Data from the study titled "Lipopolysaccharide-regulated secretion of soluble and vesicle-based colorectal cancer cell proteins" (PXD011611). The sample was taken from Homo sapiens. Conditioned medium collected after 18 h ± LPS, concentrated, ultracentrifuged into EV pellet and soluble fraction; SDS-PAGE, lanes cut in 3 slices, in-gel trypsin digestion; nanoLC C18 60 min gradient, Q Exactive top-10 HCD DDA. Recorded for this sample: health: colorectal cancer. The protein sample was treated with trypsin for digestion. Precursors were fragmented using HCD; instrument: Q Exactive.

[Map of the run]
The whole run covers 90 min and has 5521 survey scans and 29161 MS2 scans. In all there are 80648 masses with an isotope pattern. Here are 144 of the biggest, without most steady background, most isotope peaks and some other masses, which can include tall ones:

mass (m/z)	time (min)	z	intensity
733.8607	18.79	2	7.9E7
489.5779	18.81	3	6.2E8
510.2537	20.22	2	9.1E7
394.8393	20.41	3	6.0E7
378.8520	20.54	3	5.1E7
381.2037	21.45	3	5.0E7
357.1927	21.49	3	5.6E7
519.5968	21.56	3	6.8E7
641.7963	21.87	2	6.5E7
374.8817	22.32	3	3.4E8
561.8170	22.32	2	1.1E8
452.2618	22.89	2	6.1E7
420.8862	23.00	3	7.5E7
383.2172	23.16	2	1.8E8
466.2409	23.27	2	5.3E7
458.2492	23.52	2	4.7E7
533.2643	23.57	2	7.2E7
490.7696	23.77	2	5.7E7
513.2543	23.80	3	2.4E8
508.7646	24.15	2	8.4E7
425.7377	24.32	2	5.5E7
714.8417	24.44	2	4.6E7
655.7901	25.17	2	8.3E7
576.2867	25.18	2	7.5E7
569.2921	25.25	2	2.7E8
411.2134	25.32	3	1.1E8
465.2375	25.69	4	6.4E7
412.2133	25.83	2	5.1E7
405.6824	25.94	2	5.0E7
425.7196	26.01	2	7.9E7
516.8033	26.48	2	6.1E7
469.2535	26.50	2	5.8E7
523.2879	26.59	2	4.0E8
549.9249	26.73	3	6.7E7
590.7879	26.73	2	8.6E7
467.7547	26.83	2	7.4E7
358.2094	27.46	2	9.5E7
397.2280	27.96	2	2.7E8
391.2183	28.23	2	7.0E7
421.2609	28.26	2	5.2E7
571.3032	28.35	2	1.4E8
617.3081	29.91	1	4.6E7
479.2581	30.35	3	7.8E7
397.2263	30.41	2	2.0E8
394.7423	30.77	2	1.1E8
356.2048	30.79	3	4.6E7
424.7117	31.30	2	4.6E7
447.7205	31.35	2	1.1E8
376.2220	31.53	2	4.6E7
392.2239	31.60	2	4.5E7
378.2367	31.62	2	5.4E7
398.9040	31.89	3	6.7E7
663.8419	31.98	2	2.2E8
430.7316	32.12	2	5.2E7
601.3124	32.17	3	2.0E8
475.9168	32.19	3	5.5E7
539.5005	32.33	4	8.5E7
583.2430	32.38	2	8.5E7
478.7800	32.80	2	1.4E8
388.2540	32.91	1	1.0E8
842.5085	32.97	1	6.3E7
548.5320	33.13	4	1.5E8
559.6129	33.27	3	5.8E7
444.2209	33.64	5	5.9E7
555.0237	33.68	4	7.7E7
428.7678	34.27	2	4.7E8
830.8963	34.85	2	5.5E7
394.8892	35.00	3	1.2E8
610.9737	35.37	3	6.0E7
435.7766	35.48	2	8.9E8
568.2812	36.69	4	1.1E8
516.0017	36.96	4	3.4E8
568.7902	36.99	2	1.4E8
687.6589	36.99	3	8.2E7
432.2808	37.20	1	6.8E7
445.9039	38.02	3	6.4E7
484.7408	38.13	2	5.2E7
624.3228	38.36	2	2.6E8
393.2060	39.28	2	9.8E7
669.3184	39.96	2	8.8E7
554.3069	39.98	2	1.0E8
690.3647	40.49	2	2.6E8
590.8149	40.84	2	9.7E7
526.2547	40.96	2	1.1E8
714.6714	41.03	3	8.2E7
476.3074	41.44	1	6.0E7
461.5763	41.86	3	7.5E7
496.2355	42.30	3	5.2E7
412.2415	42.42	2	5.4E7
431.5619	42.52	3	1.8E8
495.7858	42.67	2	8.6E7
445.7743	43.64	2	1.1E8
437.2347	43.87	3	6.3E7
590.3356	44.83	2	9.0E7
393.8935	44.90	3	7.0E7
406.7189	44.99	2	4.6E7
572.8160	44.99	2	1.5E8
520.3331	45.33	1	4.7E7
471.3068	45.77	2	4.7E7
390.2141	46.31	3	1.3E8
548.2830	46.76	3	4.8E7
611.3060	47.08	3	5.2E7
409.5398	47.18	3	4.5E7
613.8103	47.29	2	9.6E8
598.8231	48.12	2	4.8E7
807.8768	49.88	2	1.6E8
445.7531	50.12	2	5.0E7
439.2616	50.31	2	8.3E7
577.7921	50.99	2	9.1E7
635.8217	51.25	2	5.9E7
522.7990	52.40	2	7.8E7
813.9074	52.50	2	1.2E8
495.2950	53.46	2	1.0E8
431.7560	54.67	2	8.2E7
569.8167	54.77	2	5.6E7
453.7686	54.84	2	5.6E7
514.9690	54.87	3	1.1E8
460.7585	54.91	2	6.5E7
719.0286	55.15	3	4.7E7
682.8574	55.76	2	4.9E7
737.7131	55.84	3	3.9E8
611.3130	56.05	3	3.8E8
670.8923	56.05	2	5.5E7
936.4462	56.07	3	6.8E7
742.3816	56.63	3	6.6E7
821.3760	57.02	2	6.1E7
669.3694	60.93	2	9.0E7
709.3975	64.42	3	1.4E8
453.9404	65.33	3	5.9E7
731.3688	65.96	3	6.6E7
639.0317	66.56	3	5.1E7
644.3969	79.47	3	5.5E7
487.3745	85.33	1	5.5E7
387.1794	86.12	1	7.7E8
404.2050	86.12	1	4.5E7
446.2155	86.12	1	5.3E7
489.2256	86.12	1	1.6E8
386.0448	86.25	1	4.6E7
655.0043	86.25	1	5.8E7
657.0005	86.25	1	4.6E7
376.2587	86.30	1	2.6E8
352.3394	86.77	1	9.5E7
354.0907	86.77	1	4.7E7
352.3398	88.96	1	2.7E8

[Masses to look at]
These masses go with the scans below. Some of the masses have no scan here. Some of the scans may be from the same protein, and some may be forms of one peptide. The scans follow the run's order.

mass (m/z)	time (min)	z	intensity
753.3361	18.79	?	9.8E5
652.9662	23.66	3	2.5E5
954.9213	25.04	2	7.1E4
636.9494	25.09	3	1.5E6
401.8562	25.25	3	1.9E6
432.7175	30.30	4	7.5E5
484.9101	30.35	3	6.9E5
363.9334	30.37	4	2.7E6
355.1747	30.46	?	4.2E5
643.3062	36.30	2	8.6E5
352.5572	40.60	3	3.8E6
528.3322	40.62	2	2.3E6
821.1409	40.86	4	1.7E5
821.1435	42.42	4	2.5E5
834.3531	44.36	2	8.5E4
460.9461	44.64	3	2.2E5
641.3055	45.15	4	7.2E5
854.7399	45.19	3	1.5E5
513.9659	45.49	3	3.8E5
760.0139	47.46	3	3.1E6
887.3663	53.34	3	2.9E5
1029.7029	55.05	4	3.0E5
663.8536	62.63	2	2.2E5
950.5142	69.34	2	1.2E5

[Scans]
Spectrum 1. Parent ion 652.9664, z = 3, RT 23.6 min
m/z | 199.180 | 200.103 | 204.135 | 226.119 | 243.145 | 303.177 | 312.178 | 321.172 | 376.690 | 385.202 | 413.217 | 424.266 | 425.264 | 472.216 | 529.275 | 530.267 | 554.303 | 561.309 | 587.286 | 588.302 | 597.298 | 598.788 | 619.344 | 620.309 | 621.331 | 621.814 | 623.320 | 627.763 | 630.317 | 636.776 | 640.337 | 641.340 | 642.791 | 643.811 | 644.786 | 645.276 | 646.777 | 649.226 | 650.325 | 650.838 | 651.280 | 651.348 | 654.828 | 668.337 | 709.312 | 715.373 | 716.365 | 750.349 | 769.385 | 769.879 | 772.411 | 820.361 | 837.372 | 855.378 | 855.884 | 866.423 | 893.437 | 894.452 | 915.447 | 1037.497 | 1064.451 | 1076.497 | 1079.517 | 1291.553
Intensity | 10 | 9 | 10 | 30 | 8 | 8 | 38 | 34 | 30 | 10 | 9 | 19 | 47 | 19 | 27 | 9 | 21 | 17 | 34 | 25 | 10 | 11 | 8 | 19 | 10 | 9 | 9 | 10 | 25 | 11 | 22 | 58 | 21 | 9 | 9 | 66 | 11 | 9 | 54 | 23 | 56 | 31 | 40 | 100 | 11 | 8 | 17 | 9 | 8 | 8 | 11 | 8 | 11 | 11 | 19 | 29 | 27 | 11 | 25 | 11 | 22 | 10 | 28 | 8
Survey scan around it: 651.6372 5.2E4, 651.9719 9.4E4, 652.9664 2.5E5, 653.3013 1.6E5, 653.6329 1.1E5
Annotation: 312.178 y2 +HR | 425.264 y3 +L | 554.303 y4 +E | 641.340 y5 +S | 321.172 y5++ | 769.385 y6 +Q | 385.202 y6++ | 1064.451 y9 +GSC[Trioxidation] | 645.276 y11++ +PQ | 472.216 b4 | 668.337 b6 +PV | 893.437 b8 +PQ | 1037.497 b10 +GS | 623.320 y5-H2O | 376.690 y6-NH3++ | 636.776 y11-NH3++ | 650.325 b6-H2O | 226.119 internal-PQ | 424.266 internal-ARPV | 649.226 internal-PQGSC[Trioxidation]Q
Likeliest peptide: EDARPVPQGSC[Trioxidation]QSELHR 85%
From: Insulin-like growth factor-binding protein 4 (IGFBP4, P22692)

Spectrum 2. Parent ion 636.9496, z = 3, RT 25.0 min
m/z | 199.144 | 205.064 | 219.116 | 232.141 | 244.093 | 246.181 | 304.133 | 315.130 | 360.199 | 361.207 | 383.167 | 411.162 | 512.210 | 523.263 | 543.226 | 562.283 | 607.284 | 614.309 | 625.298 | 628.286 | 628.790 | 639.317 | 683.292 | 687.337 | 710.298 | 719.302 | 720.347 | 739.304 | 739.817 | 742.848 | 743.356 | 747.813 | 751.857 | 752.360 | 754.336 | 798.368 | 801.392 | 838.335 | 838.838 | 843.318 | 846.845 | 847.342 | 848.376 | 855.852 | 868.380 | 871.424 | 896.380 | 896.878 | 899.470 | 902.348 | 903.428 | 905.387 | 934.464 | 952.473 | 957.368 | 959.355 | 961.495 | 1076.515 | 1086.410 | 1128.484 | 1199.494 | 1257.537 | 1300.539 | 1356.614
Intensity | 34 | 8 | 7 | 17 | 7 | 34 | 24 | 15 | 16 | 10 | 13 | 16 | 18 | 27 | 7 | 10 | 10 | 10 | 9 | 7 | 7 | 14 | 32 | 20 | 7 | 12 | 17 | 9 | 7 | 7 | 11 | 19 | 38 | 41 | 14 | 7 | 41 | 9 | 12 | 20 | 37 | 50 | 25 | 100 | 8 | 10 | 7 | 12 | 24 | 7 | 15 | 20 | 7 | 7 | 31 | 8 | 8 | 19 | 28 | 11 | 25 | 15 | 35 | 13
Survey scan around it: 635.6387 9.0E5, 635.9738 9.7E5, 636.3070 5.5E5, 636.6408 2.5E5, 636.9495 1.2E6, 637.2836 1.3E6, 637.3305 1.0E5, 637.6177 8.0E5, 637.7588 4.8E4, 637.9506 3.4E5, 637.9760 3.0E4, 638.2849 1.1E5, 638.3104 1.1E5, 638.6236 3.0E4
Annotation: 232.141 y2 +GR | 360.199 y3 +Q | 523.263 y4 +Y | 683.292 y5 +C[Carbamidomethyl] | 843.318 y6 +C[Carbamidomethyl] | 957.368 y7 +N | 1086.410 y8 +E | 1199.494 y9 +L | 1300.539 y10 +T | 719.302 y11++ +H | 747.813 y12++ +G | 855.852 y14++ +SE | 905.387 y15++ +V | 199.144 b2 +VV | 952.473 b9 | 710.298 y11-H2O++ | 739.304 y12-NH3++ | 846.845 y14-H2O++ | 847.342 y14-NH3++ | 896.380 y15-H2O++ | 896.878 y15-NH3++ | 934.464 b9-H2O | 244.093 internal-EN | 411.162 internal-SEGH
Likeliest peptide: VVSEGHTLENC[Carbamidomethyl]C[Carbamidomethyl]YQGR 99%
From: Disintegrin and metalloproteinase domain-containing protein 15 (ADAM15, Q13444)

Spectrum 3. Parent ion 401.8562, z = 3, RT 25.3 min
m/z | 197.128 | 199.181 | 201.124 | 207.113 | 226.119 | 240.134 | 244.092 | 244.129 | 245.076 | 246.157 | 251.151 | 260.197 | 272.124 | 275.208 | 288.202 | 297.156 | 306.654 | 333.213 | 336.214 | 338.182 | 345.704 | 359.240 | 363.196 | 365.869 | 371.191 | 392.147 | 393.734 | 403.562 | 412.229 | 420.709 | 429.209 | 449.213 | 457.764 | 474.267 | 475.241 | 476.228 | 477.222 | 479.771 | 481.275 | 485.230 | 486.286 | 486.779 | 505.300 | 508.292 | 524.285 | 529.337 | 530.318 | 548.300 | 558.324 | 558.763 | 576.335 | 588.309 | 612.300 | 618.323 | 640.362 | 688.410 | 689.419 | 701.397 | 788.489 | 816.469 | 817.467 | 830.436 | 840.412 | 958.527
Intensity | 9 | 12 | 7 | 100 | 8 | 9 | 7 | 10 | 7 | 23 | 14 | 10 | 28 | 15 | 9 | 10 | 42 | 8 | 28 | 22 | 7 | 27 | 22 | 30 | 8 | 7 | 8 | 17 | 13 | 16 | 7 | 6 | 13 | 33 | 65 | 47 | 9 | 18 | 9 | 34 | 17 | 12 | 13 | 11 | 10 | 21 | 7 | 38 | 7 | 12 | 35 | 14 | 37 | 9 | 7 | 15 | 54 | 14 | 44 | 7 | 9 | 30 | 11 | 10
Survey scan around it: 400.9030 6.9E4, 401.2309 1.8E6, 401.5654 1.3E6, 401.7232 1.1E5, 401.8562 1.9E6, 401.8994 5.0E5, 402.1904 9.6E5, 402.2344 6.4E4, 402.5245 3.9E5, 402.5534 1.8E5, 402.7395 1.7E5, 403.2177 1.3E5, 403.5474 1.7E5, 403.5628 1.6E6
Annotation: 338.182 y2 +YR | 475.241 y3 +H | 612.300 y4 +H | 306.654 y4++ | 363.196 y5++ +I | 840.412 y6 +D | 420.709 y6++ | 485.230 y7++ +E | 558.763 y8++ +F | 476.228 y7-H2O++ | 207.113 a2 | 392.147 internal-FED
Likeliest peptide: SFEDIHHYR 99%
From: GTPase KRas (KRAS, P01116)

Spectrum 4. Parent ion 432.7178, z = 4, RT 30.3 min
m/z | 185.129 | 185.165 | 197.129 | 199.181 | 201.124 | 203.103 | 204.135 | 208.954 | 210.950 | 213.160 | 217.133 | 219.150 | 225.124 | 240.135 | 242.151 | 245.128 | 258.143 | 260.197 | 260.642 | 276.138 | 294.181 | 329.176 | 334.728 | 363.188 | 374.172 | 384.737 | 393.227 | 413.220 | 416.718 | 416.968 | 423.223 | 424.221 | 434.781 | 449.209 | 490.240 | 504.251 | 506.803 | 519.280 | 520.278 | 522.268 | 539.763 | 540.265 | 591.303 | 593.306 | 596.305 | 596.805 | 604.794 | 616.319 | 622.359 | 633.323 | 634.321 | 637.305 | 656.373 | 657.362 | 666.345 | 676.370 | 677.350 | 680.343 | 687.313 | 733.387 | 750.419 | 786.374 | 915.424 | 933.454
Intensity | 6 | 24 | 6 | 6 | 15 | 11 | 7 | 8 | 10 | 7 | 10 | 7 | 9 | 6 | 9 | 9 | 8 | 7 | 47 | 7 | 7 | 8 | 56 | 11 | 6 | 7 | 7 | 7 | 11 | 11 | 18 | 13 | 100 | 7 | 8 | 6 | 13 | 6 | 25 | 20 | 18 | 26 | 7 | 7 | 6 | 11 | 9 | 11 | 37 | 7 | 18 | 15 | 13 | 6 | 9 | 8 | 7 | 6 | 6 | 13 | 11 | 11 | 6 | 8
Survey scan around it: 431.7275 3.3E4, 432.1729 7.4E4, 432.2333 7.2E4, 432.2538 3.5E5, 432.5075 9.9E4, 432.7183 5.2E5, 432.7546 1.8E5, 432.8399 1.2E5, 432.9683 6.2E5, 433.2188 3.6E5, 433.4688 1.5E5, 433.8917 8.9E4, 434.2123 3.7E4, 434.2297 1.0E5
Annotation: 423.223 y3 +FEK | 520.278 y4 +P | 260.642 y4++ | 329.176 y5++ +H | 786.374 y6 +E | 915.424 y7 +E | 276.138 b2 +M[Oxidation]K | 522.268 b4 +FV | 604.794 b9++ | 258.143 y2-H2O | 449.209 y7-H2O++ | 203.103 b3-H2O++ | 416.718 precursor-CH4SO++++ | 374.172 internal-PFE | 416.968 precursor-CH4SO++++ iso1
Likeliest peptide: M[Oxidation]KFVYKEEHPFEK 99%
From: Gamma-aminobutyric acid receptor-associated protein (GABARAP, O95166)

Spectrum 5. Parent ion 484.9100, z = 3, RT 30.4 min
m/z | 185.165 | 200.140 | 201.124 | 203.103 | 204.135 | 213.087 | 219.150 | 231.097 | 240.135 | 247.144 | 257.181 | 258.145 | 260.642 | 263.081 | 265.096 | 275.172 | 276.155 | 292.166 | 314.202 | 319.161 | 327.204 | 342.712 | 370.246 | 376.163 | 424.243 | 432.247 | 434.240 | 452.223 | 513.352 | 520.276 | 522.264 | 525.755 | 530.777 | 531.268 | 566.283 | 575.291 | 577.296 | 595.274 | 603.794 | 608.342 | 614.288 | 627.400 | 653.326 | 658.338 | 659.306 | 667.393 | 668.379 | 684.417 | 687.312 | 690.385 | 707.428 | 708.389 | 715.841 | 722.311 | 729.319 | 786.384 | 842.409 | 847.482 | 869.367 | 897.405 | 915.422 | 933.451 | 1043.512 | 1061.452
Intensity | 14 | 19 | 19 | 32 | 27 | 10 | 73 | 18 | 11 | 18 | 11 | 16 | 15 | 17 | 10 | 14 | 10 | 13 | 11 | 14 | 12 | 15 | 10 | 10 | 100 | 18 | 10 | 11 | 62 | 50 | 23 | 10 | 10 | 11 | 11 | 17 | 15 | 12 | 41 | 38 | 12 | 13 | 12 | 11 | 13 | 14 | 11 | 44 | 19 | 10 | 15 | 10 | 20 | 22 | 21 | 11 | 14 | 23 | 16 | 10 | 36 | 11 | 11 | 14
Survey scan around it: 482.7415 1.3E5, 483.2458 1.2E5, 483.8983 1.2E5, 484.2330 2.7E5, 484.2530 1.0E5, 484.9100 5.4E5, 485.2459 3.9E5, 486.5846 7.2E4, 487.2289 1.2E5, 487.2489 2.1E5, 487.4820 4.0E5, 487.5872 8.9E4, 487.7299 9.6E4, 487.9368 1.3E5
Compared with scan 4, this peptide measures about 275.13 Da lighter. Shared peaks include that scan's y4, y4++, y6 and y7.
Annotation: 276.155 y2 +EK | 520.276 y4 +PF | 260.642 y4++ | 786.384 y6 +EH | 915.422 y7 +E | 1043.512 y8 +K | 522.264 y8++ | 603.794 y9++ +Y | 653.326 y10++ +V | 247.144 b2 +FV | 933.451 b7 | 258.145 y2-H2O | 897.405 y7-H2O | 595.274 y9-NH3++ | 219.150 a2
Likeliest peptide: FVYKEEHPFEK 99%
From: Gamma-aminobutyric acid receptor-associated protein (GABARAP, O95166)

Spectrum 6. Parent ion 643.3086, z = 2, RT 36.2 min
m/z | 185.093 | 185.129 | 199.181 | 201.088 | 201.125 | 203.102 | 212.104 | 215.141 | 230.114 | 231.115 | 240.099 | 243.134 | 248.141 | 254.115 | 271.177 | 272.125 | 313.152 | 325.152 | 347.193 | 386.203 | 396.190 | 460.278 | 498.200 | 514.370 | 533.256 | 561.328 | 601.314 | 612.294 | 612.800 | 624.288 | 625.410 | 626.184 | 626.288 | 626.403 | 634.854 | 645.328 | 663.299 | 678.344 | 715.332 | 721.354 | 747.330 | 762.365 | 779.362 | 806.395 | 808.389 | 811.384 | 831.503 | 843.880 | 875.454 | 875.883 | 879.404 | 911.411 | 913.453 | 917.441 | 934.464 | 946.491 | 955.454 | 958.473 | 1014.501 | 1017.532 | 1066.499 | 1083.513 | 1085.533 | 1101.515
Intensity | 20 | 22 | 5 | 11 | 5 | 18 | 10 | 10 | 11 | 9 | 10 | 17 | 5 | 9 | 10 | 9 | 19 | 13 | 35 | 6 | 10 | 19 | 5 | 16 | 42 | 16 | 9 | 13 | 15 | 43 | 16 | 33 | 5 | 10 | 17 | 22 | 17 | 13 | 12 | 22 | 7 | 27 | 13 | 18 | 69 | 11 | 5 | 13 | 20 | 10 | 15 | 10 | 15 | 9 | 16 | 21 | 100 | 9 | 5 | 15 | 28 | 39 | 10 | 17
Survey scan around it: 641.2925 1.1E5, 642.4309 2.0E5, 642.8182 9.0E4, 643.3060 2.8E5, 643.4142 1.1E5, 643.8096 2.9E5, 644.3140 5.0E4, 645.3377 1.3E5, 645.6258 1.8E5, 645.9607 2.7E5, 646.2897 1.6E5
Annotation: 347.193 y3 +GE[Methyl]K | 460.278 y4 +L | 561.328 y5 +T | 721.354 y6 +C[Carbamidomethyl] | 808.389 y7 +S | 955.454 y8 +F | 1083.513 y9 +Q | 203.102 b2 +TT | 396.190 y7-NH3++ | 1066.499 y9-NH3 | 533.256 y9-H2O++ | 185.093 b2-H2O | 313.152 b3-H2O
Likeliest peptide: TTQFSC[Carbamidomethyl]TLGE[Methyl]K 85%
From: Fatty acid-binding protein 5 (FABP5, Q01469)

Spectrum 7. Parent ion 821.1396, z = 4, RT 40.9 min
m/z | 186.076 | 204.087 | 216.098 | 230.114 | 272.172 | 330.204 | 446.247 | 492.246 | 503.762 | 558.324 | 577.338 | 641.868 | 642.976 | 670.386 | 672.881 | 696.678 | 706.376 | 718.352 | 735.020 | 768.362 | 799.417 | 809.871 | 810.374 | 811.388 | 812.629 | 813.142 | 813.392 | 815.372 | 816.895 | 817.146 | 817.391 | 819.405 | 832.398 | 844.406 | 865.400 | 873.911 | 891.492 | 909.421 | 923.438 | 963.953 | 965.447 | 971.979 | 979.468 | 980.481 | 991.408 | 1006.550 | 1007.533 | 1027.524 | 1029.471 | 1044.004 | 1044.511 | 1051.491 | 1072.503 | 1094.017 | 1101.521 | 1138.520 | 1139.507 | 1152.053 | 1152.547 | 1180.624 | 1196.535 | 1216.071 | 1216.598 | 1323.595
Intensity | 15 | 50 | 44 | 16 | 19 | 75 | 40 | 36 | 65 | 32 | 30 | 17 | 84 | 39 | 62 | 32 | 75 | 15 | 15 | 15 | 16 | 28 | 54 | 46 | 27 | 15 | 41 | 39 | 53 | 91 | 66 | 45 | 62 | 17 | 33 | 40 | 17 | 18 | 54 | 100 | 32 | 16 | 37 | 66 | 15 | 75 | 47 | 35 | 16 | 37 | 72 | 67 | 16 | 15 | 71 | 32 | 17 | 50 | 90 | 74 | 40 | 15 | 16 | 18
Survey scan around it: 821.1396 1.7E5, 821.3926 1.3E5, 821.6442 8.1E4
Annotation: 577.338 y5 | 706.376 y6 +E | 891.492 y8 +GK | 446.247 y8++ | 503.762 y9++ +D | 809.871 y13++ | 873.911 y14++ +Q | 923.438 y15++ +V | 1044.004 y18++ +GAL | 1101.521 y19++ +D | 1152.053 y20++ +T | 768.362 y20+++ | 817.391 y21+++ +F | 558.324 b5 | 718.352 b6 +C[Carbamidomethyl] | 832.398 b7 +N | 979.468 b8 +F | 1323.595 b12 | 1029.471 b18++ | 1138.520 b19++ +W[Dioxidation] | 865.400 y14-NH3++ | 1216.598 y21-H2O++ | 815.372 b7-NH3 | 816.895 precursor-NH3++++ | 810.374 y13++ iso1 | 817.146 precursor-NH3++++ iso1 | 1044.511 y18++ iso1 | 1152.547 y20++ iso1
Likeliest peptide: KTQTVC[Carbamidomethyl]NFTDGALVQHQEW[Dioxidation]DGKESTITR 85%
From: Fatty acid-binding protein 5 (FABP5, Q01469)

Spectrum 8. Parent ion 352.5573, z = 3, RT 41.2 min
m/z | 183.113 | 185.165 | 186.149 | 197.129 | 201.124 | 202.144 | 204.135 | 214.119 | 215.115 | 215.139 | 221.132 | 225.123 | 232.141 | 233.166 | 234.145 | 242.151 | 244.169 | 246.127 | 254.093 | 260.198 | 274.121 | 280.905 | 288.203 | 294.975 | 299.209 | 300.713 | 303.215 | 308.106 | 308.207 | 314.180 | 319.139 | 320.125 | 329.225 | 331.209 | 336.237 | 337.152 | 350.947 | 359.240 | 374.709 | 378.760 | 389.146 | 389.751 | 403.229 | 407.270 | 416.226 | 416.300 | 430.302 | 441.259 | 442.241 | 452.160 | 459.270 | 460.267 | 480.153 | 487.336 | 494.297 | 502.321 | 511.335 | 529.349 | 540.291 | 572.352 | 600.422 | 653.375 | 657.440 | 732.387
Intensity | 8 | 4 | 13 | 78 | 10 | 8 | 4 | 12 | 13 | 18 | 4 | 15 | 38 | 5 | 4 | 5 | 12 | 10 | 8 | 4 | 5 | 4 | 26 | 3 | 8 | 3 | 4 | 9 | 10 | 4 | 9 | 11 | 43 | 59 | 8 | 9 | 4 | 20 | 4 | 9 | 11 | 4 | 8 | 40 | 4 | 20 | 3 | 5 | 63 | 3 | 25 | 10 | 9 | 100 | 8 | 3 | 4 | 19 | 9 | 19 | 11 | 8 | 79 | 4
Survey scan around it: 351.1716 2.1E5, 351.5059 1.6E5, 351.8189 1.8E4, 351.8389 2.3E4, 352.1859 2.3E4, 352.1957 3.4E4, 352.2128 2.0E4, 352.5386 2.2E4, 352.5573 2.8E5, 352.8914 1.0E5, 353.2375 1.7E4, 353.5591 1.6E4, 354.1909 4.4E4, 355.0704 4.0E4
Annotation: 303.215 y2 +RK | 416.300 y3 +L | 487.336 y4 +A | 244.169 y4++ | 600.422 y5 +I | 300.713 y5++ | 657.440 y6 +G | 329.225 y6++ | 378.760 y7++ +V | 407.270 y8++ +G | 225.123 b2-H2O | 215.139 a2 | 214.119 internal-GVG | 242.151 internal-GIA
Likeliest peptide: ELGVGIALRK 99%
From: Fatty acid-binding protein 5 (FABP5, Q01469)
Further peaks fit a co-eluting peptide: GDFC[Carbamidomethyl]IQVGR, charge 3, m/z 351.17; its peaks: 232.141 y2 | 320.125 b3 | 331.209 y3 | 459.270 y4 | 480.153 b4 | 572.352 y5 | 732.387 y6

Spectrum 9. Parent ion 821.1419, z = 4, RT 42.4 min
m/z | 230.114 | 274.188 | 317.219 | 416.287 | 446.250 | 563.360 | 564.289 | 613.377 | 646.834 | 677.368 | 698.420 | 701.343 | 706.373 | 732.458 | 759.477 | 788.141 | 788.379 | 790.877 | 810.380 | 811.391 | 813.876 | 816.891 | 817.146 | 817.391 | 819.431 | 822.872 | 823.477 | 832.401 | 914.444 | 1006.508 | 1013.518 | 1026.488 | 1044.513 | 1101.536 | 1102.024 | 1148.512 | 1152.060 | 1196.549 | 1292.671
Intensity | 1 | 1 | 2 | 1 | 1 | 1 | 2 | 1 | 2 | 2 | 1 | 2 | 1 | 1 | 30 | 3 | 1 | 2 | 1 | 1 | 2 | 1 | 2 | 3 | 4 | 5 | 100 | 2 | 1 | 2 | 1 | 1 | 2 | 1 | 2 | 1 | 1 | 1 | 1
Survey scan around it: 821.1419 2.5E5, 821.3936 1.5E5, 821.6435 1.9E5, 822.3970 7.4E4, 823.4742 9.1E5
Annotation: 706.373 y6 | 446.250 y8++ +GK | 1006.508 y9 +D | 1101.536 y19++ | 1152.060 y20++ +T | 817.391 y21+++ +F | 832.401 b7 | 914.444 y15-H2O++ | 701.343 b6-NH3 | 816.891 precursor-NH3++++ | 817.146 precursor-NH3++++ iso1
Likeliest peptide: KTQTVC[Carbamidomethyl]NFTDGALVQHQEW[Dioxidation]DGKESTITR 35%
From: Fatty acid-binding protein 5 (FABP5, Q01469), if the peptide is right

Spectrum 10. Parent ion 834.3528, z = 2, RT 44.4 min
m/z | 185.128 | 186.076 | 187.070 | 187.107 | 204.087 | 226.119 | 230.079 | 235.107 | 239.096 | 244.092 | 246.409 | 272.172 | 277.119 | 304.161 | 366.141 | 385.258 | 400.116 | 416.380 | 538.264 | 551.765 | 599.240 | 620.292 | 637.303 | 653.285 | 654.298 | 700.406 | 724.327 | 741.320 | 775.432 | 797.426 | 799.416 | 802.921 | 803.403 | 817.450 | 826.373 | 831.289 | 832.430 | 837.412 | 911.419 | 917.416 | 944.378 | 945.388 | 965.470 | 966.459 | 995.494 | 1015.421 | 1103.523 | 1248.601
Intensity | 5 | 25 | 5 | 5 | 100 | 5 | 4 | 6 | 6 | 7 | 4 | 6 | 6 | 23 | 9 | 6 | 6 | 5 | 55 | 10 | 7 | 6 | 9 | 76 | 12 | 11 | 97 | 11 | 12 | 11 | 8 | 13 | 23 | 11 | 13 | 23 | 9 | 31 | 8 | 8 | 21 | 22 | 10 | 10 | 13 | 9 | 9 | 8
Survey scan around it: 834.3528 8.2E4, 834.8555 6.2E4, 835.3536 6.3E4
Annotation: 304.161 y2 +RE | 538.264 y4 +SF | 653.285 y5 +D | 724.327 y6 +A | 837.412 y7 +L | 965.470 y8 +Q | 551.765 y9++ +H | 741.320 y12++ +LDC[Trioxidation] | 187.070 b2 +GE | 831.289 b7 | 944.378 b8 +L | 1015.421 b9 +A | 185.128 internal-LA | 235.107 internal-SF | 945.388 b8 iso1
Likeliest peptide: GELDC[Trioxidation]HQLADSFRE 85%
From: Insulin-like growth factor-binding protein 4 (IGFBP4, P22692)

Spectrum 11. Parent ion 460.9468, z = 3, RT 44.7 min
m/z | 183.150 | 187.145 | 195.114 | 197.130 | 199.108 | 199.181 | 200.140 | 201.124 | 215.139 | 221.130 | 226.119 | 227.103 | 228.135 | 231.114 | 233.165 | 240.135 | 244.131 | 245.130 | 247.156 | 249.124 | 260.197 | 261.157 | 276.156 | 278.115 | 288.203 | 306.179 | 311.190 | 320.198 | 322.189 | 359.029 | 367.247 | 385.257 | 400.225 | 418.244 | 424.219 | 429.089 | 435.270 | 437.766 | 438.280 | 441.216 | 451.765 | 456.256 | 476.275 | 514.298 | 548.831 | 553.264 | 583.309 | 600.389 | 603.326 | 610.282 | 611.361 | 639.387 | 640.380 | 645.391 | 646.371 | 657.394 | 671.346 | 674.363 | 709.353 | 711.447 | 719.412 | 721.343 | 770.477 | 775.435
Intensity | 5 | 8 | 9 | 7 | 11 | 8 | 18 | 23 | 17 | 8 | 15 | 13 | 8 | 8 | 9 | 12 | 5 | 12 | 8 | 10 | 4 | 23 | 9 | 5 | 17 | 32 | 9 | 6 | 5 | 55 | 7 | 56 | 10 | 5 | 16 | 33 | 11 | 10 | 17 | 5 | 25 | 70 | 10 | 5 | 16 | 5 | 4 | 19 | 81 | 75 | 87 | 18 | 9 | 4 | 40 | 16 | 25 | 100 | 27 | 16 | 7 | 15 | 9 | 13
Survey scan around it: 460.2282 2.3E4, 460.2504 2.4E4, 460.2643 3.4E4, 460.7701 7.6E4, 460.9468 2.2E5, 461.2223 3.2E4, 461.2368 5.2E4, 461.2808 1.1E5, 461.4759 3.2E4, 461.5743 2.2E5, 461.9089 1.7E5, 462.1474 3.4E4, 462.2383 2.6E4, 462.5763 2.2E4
Annotation: 288.203 y2 +LR | 385.257 y3 +P | 514.298 y4 +E | 306.179 y5++ +P | 418.244 y11+++ | 657.394 b6 | 770.477 b7 +L | 367.247 y3-H2O | 639.387 b6-H2O | 320.198 b6-H2O++
Likeliest peptide: KVLQTSLPEPLR 90%
From: Disintegrin and metalloproteinase domain-containing protein 15 (ADAM15, Q13444)
Further peaks fit a co-eluting peptide: RALDFAVGEYNK, charge 3, m/z 461.57; its peaks: 261.157 y2 | 424.219 y3 | 456.256 b4 | 553.264 y4 | 603.326 b5 | 610.282 y5 | 674.363 b6 | 709.353 y6

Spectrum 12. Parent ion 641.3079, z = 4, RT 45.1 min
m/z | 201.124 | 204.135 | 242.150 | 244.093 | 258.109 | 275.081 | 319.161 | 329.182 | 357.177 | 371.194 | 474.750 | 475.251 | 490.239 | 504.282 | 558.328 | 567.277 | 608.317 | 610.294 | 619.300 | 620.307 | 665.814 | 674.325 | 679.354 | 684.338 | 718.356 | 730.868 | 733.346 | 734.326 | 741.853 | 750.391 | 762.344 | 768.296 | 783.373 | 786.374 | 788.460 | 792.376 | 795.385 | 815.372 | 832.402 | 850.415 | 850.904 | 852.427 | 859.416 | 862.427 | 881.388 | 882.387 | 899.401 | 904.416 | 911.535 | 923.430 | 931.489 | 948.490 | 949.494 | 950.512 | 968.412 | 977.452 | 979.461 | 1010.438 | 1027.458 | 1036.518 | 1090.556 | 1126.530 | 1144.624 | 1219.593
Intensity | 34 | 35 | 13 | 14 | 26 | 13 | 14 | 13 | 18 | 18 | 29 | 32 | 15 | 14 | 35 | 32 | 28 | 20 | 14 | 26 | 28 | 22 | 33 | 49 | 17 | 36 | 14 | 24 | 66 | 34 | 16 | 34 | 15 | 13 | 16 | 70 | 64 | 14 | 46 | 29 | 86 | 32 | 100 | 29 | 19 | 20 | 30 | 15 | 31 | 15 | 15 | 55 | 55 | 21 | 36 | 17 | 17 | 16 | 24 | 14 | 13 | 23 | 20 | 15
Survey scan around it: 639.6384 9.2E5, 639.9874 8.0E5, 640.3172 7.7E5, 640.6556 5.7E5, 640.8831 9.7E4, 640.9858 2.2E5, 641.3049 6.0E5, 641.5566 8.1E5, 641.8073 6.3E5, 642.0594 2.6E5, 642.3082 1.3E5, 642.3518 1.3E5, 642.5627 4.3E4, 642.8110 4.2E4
Against scan 7, the neutral mass is about 719.33 Da lighter. Recurring here: that scan's b5, b6, b7 and b8. Moved by the same mass, divided by the ion's charge: that scan's y18++ to 684.338 (y12++ here), y19++ to 741.853 (y13++ here), y20++ to 792.376 (y14++ here).
Annotation: 204.135 y2 +GK | 319.161 y3 +D | 762.344 y6 +QEW | 899.401 y7 +H | 1027.458 y8 +Q | 1126.530 y9 +V | 620.307 y10++ +L | 684.338 y12++ +GA | 741.853 y13++ +D | 792.376 y14++ +T | 558.328 b5 | 718.356 b6 +C[Carbamidomethyl] | 832.402 b7 +N | 979.461 b8 +F | 490.239 b8++ | 881.388 y7-H2O | 1010.438 y8-NH3 | 733.346 y13-NH3++ | 783.373 y14-H2O++ | 815.372 b7-NH3 | 242.150 internal-GAL | 244.093 internal-DGA | 357.177 internal-DGAL | 882.387 y7-H2O iso1
Likeliest peptide: KTQTVC[Carbamidomethyl]NFTDGALVQHQEWDGK 99%
From: Fatty acid-binding protein 5 (FABP5, Q01469)
Further peaks fit a co-eluting peptide: SIQEIQELDKDDESLR, charge 3, m/z 639.98; its peaks: 201.124 b2 | 329.182 b3 | 504.282 y4 | 862.427 y7 | 977.452 y8

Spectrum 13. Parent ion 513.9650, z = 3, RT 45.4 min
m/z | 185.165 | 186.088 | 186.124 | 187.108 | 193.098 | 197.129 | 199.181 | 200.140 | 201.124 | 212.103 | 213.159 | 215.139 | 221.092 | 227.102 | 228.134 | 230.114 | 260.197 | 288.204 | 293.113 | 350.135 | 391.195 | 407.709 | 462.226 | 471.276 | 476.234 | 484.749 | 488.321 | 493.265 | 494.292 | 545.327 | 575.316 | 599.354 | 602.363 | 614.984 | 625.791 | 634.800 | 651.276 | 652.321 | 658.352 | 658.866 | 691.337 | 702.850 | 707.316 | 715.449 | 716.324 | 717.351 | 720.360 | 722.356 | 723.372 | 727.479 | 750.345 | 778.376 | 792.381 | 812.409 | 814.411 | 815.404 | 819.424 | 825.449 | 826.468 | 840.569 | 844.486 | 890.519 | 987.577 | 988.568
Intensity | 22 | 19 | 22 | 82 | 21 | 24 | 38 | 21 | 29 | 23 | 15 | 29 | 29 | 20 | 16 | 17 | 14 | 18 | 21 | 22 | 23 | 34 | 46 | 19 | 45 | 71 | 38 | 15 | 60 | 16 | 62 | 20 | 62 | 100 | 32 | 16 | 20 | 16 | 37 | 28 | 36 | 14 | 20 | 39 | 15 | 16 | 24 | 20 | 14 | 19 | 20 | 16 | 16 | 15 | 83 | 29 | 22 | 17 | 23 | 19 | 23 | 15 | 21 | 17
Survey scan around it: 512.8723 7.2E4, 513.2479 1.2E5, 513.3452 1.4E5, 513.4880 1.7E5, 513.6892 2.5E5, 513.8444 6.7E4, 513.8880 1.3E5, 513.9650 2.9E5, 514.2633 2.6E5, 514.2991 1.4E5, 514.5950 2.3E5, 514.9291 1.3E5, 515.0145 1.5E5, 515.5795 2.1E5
Annotation: 288.204 y2 +IR | 488.321 y4 +SI | 602.363 y5 +N | 715.449 y6 +L | 844.486 y7 +E | 471.276 y8++ +P | 200.140 b2 +AK | 599.354 b6 | 825.449 b8 +PE
Likeliest peptide: AKQVTAPELNSIIR 99%
From: TLE family member 5 (TLE5, Q08117)
Further peaks fit a co-eluting peptide: TDKVFEVM[Oxidation]LATDR, charge 3, m/z 514.26; its peaks: 391.195 y3 | 575.316 y5 | 720.360 b6 | 722.356 y6 | 819.424 b7

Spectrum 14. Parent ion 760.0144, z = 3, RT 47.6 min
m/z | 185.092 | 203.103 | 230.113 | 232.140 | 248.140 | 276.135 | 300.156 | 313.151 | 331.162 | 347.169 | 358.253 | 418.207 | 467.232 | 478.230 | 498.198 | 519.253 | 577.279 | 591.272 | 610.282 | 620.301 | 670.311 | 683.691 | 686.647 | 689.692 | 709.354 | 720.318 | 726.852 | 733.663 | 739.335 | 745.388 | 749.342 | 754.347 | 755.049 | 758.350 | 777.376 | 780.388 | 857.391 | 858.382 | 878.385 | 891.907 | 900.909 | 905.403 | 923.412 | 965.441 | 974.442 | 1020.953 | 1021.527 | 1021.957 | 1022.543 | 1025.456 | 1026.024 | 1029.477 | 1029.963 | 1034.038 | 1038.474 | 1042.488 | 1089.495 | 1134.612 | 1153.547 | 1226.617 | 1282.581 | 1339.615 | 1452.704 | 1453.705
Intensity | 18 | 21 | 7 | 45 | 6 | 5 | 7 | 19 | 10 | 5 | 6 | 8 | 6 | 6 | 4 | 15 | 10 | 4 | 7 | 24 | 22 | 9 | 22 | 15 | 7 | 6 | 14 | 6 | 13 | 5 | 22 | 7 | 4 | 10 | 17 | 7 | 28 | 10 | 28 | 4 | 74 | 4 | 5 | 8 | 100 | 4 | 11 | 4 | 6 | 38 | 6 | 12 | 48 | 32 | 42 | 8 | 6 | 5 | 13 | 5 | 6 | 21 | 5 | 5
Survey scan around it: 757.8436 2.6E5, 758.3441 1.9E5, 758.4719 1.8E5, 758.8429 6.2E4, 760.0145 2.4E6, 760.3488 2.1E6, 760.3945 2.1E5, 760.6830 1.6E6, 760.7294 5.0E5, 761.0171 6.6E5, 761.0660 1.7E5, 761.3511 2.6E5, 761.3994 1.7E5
Relative to scan 6, this peptide measures about 992.42 Da heavier. Shared peaks include that scan's b2. Shifted by that mass: scan 6's y3 to 1339.615 (y12 here), y4 to 1452.704 (y13 here).
Annotation: 232.140 y2 +GR | 347.169 y3 +D | 418.207 y4 +A | 519.253 y5 +T | 620.301 y6 +T | 749.342 y7 +E | 878.385 y8 +E | 1025.456 y9 +F | 1153.547 y10 +K | 577.279 y10++ | 1282.581 y11 +E | 1339.615 y12 +G | 670.311 y12++ | 1452.704 y13 +L | 726.852 y13++ | 777.376 y14++ +T | 857.391 y15++ +C[Carbamidomethyl] | 900.909 y16++ +S | 974.442 y17++ +F | 1038.474 y18++ +Q | 203.103 b2 +TT | 331.162 b3 +Q | 478.230 b4 +F | 891.907 y16-H2O++ | 965.441 y17-H2O++ | 1029.963 y18-NH3++ | 185.092 b2-H2O | 313.151 b3-H2O | 754.347 precursor-NH3+++ | 230.113 internal-TQ | 248.140 internal-QF-CO | 276.135 internal-QF | 300.156 internal-LGE | 1453.705 y13 iso1
Likeliest peptide: TTQFSC[Carbamidomethyl]TLGEKFEETTADGR 99%
From: Fatty acid-binding protein 5 (FABP5, Q01469)

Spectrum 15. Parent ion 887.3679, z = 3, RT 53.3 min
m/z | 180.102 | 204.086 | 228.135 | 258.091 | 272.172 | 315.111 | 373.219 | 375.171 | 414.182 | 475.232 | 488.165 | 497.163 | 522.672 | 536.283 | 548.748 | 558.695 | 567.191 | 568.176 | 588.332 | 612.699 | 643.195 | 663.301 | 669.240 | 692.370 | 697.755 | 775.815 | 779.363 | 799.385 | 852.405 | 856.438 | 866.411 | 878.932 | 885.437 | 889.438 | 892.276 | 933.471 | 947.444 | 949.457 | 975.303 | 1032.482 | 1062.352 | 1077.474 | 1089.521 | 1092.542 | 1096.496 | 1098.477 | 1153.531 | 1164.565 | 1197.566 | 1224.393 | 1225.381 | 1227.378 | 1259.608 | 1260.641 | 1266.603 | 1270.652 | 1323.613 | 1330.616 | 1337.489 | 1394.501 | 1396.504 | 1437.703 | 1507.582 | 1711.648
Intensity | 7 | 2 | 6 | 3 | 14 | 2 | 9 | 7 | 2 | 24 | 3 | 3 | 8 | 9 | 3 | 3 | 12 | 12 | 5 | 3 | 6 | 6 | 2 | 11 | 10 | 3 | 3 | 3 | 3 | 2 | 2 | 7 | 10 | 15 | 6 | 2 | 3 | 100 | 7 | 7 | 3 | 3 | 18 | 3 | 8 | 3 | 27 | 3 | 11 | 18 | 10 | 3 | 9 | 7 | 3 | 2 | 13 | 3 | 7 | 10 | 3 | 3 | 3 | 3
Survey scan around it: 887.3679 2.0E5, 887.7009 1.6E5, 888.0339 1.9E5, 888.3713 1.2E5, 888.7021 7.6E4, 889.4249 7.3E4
Annotation: 272.172 y2 +PR | 373.219 y3 +T | 536.283 y4 +Y | 692.370 y6 +GV | 852.405 y7 +C[Carbamidomethyl] | 949.457 y8 +P | 475.232 y8++ | 1096.496 y9 +M[Oxidation] | 548.748 y9++ | 1153.531 y10 +G | 1266.603 y11 +L | 1323.613 y12 +G | 892.276 b8 | 1224.393 b11 +TC[Carbamidomethyl]A | 1337.489 b12 +L | 1394.501 b13 +G | 1507.582 b14 +L | 1711.648 b16 +GM[Oxidation] | 1089.521 y10-CH4SO | 643.195 b6-H2O | 975.303 b9-H2O | 228.135 internal-GLG | 258.091 internal-PC[Carbamidomethyl] | 315.111 internal-PGC[Carbamidomethyl] | 375.171 internal-GLGM[Oxidation] | 414.182 internal-PC[Carbamidomethyl]GV
Likeliest peptide: EPGC[Carbamidomethyl]GC[Carbamidomethyl]C[Carbamidomethyl]ATC[Carbamidomethyl]ALGLGM[Oxidation]PC[Carbamidomethyl]GVYTPR 99%
From: Insulin-like growth factor-binding protein 4 (IGFBP4, P22692)

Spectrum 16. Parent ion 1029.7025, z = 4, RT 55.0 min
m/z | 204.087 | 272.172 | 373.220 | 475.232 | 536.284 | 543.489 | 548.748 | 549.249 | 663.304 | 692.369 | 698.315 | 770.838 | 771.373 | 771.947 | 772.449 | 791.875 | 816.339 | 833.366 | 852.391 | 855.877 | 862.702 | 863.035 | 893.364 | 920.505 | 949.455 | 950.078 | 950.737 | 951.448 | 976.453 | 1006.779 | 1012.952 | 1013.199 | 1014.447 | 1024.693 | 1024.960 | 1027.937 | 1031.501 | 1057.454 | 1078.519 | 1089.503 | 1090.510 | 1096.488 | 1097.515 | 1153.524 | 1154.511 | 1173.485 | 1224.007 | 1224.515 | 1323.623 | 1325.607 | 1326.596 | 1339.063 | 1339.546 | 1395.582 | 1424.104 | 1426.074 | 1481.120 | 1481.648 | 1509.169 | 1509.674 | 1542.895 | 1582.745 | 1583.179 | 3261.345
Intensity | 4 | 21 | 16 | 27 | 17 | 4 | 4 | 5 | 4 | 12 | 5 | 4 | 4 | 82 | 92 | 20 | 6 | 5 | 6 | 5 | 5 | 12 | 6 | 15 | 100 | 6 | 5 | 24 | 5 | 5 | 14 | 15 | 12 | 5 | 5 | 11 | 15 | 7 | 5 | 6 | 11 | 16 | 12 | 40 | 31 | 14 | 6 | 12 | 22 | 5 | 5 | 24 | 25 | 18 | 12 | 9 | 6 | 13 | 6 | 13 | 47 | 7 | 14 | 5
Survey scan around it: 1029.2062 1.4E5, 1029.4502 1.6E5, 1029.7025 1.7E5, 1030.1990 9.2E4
Annotation: 272.172 y2 +PR | 373.220 y3 +T | 536.284 y4 +Y | 692.369 y6 +GV | 852.391 y7 +C[Carbamidomethyl] | 949.455 y8 +P | 475.232 y8++ | 1096.488 y9 +M[Oxidation] | 548.748 y9++ | 1153.524 y10 +G | 1323.623 y12 +GL | 1582.745 b13 | 791.875 b13++ | 1057.454 b18++ | 1339.063 b23++ | 1395.582 b24++ +L | 1424.104 b25++ +G | 1509.169 b27++ +LG | 3261.345 b29 +M[Oxidation]P | 1012.952 precursor-CH4SO++++ | 1024.693 precursor-NH3++++ | 549.249 y9++ iso1 | 1013.199 precursor-CH4SO++++ iso1 | 1509.674 b27++ iso1
Likeliest peptide: C[Carbamidomethyl]RPPVGC[Carbamidomethyl]EELVREPGC[Carbamidomethyl]GC[Carbamidomethyl]C[Carbamidomethyl]ATC[Carbamidomethyl]ALGLGM[Oxidation]PC[Carbamidomethyl]GVYTPR picked at isotope +3 90%
From: Insulin-like growth factor-binding protein 4 (IGFBP4, P22692)

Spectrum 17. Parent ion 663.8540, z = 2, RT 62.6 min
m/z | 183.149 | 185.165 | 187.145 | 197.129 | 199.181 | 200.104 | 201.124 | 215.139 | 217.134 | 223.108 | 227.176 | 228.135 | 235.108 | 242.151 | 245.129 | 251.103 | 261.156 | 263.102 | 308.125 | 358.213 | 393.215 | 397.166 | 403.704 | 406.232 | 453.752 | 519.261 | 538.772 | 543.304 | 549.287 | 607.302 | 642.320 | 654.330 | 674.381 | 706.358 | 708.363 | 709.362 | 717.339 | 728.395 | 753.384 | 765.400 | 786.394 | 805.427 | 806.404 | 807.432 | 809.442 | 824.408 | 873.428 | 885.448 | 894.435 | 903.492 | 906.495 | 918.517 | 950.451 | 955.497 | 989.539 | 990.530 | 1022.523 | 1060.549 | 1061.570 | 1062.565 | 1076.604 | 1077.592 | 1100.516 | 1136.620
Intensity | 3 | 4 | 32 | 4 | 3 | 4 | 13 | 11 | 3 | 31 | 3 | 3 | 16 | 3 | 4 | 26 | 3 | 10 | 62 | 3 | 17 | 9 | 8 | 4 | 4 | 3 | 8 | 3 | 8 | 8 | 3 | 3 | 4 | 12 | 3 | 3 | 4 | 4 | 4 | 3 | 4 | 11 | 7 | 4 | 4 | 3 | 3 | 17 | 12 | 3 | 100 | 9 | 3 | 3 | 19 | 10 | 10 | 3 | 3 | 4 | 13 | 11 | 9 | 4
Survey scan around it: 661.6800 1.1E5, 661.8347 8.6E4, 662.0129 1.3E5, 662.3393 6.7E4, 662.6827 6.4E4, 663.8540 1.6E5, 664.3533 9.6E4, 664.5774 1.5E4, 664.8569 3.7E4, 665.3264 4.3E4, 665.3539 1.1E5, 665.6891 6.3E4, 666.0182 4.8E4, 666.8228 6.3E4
Annotation: 406.232 y4 | 549.287 y5 +E[Methyl] | 809.442 y7 +FI | 906.495 y8 +P | 453.752 y8++ | 1076.604 y10 +GI | 251.103 b2 +SY | 308.125 b3 +G | 1022.523 b9 | 201.124 y2-NH3 | 223.108 a2 | 217.134 internal-PF-CO | 245.129 internal-PF | 358.213 internal-IPF
Likeliest peptide: SYGIPFIE[Methyl]TSAK 90%
From: GTPase KRas (KRAS, P01116) (or a close relative)

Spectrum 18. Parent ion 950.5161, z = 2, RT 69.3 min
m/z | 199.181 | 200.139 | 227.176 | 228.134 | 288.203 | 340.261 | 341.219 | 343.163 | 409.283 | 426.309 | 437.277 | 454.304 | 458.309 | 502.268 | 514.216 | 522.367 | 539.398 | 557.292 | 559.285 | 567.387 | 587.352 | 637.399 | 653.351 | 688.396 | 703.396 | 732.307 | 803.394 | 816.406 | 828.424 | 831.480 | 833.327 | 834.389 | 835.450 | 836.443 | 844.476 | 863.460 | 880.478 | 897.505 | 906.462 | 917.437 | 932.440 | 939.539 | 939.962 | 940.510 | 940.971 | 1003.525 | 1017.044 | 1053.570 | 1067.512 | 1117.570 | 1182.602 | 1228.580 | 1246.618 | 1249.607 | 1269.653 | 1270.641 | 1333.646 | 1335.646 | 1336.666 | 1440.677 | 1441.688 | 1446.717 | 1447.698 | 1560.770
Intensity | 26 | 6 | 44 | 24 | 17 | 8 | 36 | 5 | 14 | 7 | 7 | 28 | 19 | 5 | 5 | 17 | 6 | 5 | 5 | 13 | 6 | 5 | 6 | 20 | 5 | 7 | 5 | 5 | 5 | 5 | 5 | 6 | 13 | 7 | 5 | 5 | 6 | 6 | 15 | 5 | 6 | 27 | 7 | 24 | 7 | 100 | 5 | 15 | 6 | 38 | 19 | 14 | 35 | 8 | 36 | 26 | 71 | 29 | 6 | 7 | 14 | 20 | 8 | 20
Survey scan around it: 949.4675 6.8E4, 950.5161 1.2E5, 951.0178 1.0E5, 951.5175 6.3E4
Annotation: 288.203 y2 +LR | 458.309 y4 +GL | 587.352 y5 +E | 688.396 y6 +T | 906.462 y8 +AM[Oxidation] | 1003.525 y9 +P | 502.268 y9++ | 1117.570 y10 +N | 559.285 y10++ | 1246.618 y11 +E | 1333.646 y12 +S | 1446.717 y13 +L | 1560.770 y14 +N | 227.176 b2 +LL | 340.261 b3 +L | 454.304 b4 +N | 567.387 b5 +L | 897.505 b8 +SEN | 1053.570 y10-CH4SO | 1269.653 y12-CH4SO | 828.424 y15-H2O++ | 437.277 b4-NH3 | 637.399 b6-NH3 | 880.478 b8-NH3 | 199.181 a2 | 426.309 a4 | 200.139 internal-LN-CO | 228.134 internal-LN | 341.219 internal-LLN
Likeliest peptide: LLLNLSENPAM[Oxidation]TEGLLR 99%
From: Armadillo repeat-containing protein 10 (ARMC10, Q8N2F6)

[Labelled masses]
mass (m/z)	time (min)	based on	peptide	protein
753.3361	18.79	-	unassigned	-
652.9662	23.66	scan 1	EDARPVPQGSC[Trioxidation]QSELHR	IGFBP4
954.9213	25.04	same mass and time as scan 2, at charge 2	VVSEGHTLENC[Carbamidomethyl]C[Carbamidomethyl]YQGR	ADAM15
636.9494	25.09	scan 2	VVSEGHTLENC[Carbamidomethyl]C[Carbamidomethyl]YQGR	ADAM15
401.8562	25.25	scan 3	SFEDIHHYR	KRAS
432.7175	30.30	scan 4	M[Oxidation]KFVYKEEHPFEK	GABARAP
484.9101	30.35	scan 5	FVYKEEHPFEK	GABARAP
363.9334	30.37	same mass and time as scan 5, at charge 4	FVYKEEHPFEK	GABARAP
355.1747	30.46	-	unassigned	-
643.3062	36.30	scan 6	TTQFSC[Carbamidomethyl]TLGE[Methyl]K	FABP5
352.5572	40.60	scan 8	ELGVGIALRK	FABP5
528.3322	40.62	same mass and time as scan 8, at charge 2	ELGVGIALRK	FABP5
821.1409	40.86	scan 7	KTQTVC[Carbamidomethyl]NFTDGALVQHQEW[Dioxidation]DGKESTITR	FABP5
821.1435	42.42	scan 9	KTQTVC[Carbamidomethyl]NFTDGALVQHQEW[Dioxidation]DGKESTITR (only a guess)	FABP5, if the peptide is right
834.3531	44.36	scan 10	GELDC[Trioxidation]HQLADSFRE	IGFBP4
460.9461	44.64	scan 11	KVLQTSLPEPLR	ADAM15
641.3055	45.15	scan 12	KTQTVC[Carbamidomethyl]NFTDGALVQHQEWDGK	FABP5
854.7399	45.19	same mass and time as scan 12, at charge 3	KTQTVC[Carbamidomethyl]NFTDGALVQHQEWDGK	FABP5
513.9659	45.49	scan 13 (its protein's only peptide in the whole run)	AKQVTAPELNSIIR	TLE5 (rests on one peptide)
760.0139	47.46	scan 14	TTQFSC[Carbamidomethyl]TLGEKFEETTADGR	FABP5
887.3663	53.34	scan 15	EPGC[Carbamidomethyl]GC[Carbamidomethyl]C[Carbamidomethyl]ATC[Carbamidomethyl]ALGLGM[Oxidation]PC[Carbamidomethyl]GVYTPR	IGFBP4
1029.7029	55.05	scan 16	C[Carbamidomethyl]RPPVGC[Carbamidomethyl]EELVREPGC[Carbamidomethyl]GC[Carbamidomethyl]C[Carbamidomethyl]ATC[Carbamidomethyl]ALGLGM[Oxidation]PC[Carbamidomethyl]GVYTPR picked at isotope +3	IGFBP4
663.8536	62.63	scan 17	SYGIPFIE[Methyl]TSAK	KRAS (or a close relative)
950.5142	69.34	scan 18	LLLNLSENPAM[Oxidation]TEGLLR	ARMC10

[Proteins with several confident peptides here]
- Scans 1, 10, 15 and 16: 4 peptides of Insulin-like growth factor-binding protein 4 (IGFBP4, P22692). These scans cover residues 38-73, 164-180 and 245-258 of its 258 residues.
- Scans 2 and 11: 2 peptides of Disintegrin and metalloproteinase domain-containing protein 15 (ADAM15, Q13444). These scans cover residues 59-70 and 107-122 of its 863 residues.
- Scans 3 and 17: 2 peptides of GTPase KRas (KRAS, P01116). These scans cover residues 89-97 and 136-147 of its 189 residues. 1 of the peptides could also come from a close relative.
- Scans 4 and 5: 2 peptides of Gamma-aminobutyric acid receptor-associated protein (GABARAP, O95166). These scans cover residues 1-13 of its 117 residues.
- Scans 6, 7, 8, 12 and 14: 5 peptides of Fatty acid-binding protein 5 (FABP5, Q01469). These scans cover residues 25-34 and 62-109 of its 135 residues. Scan 9 may belong here too.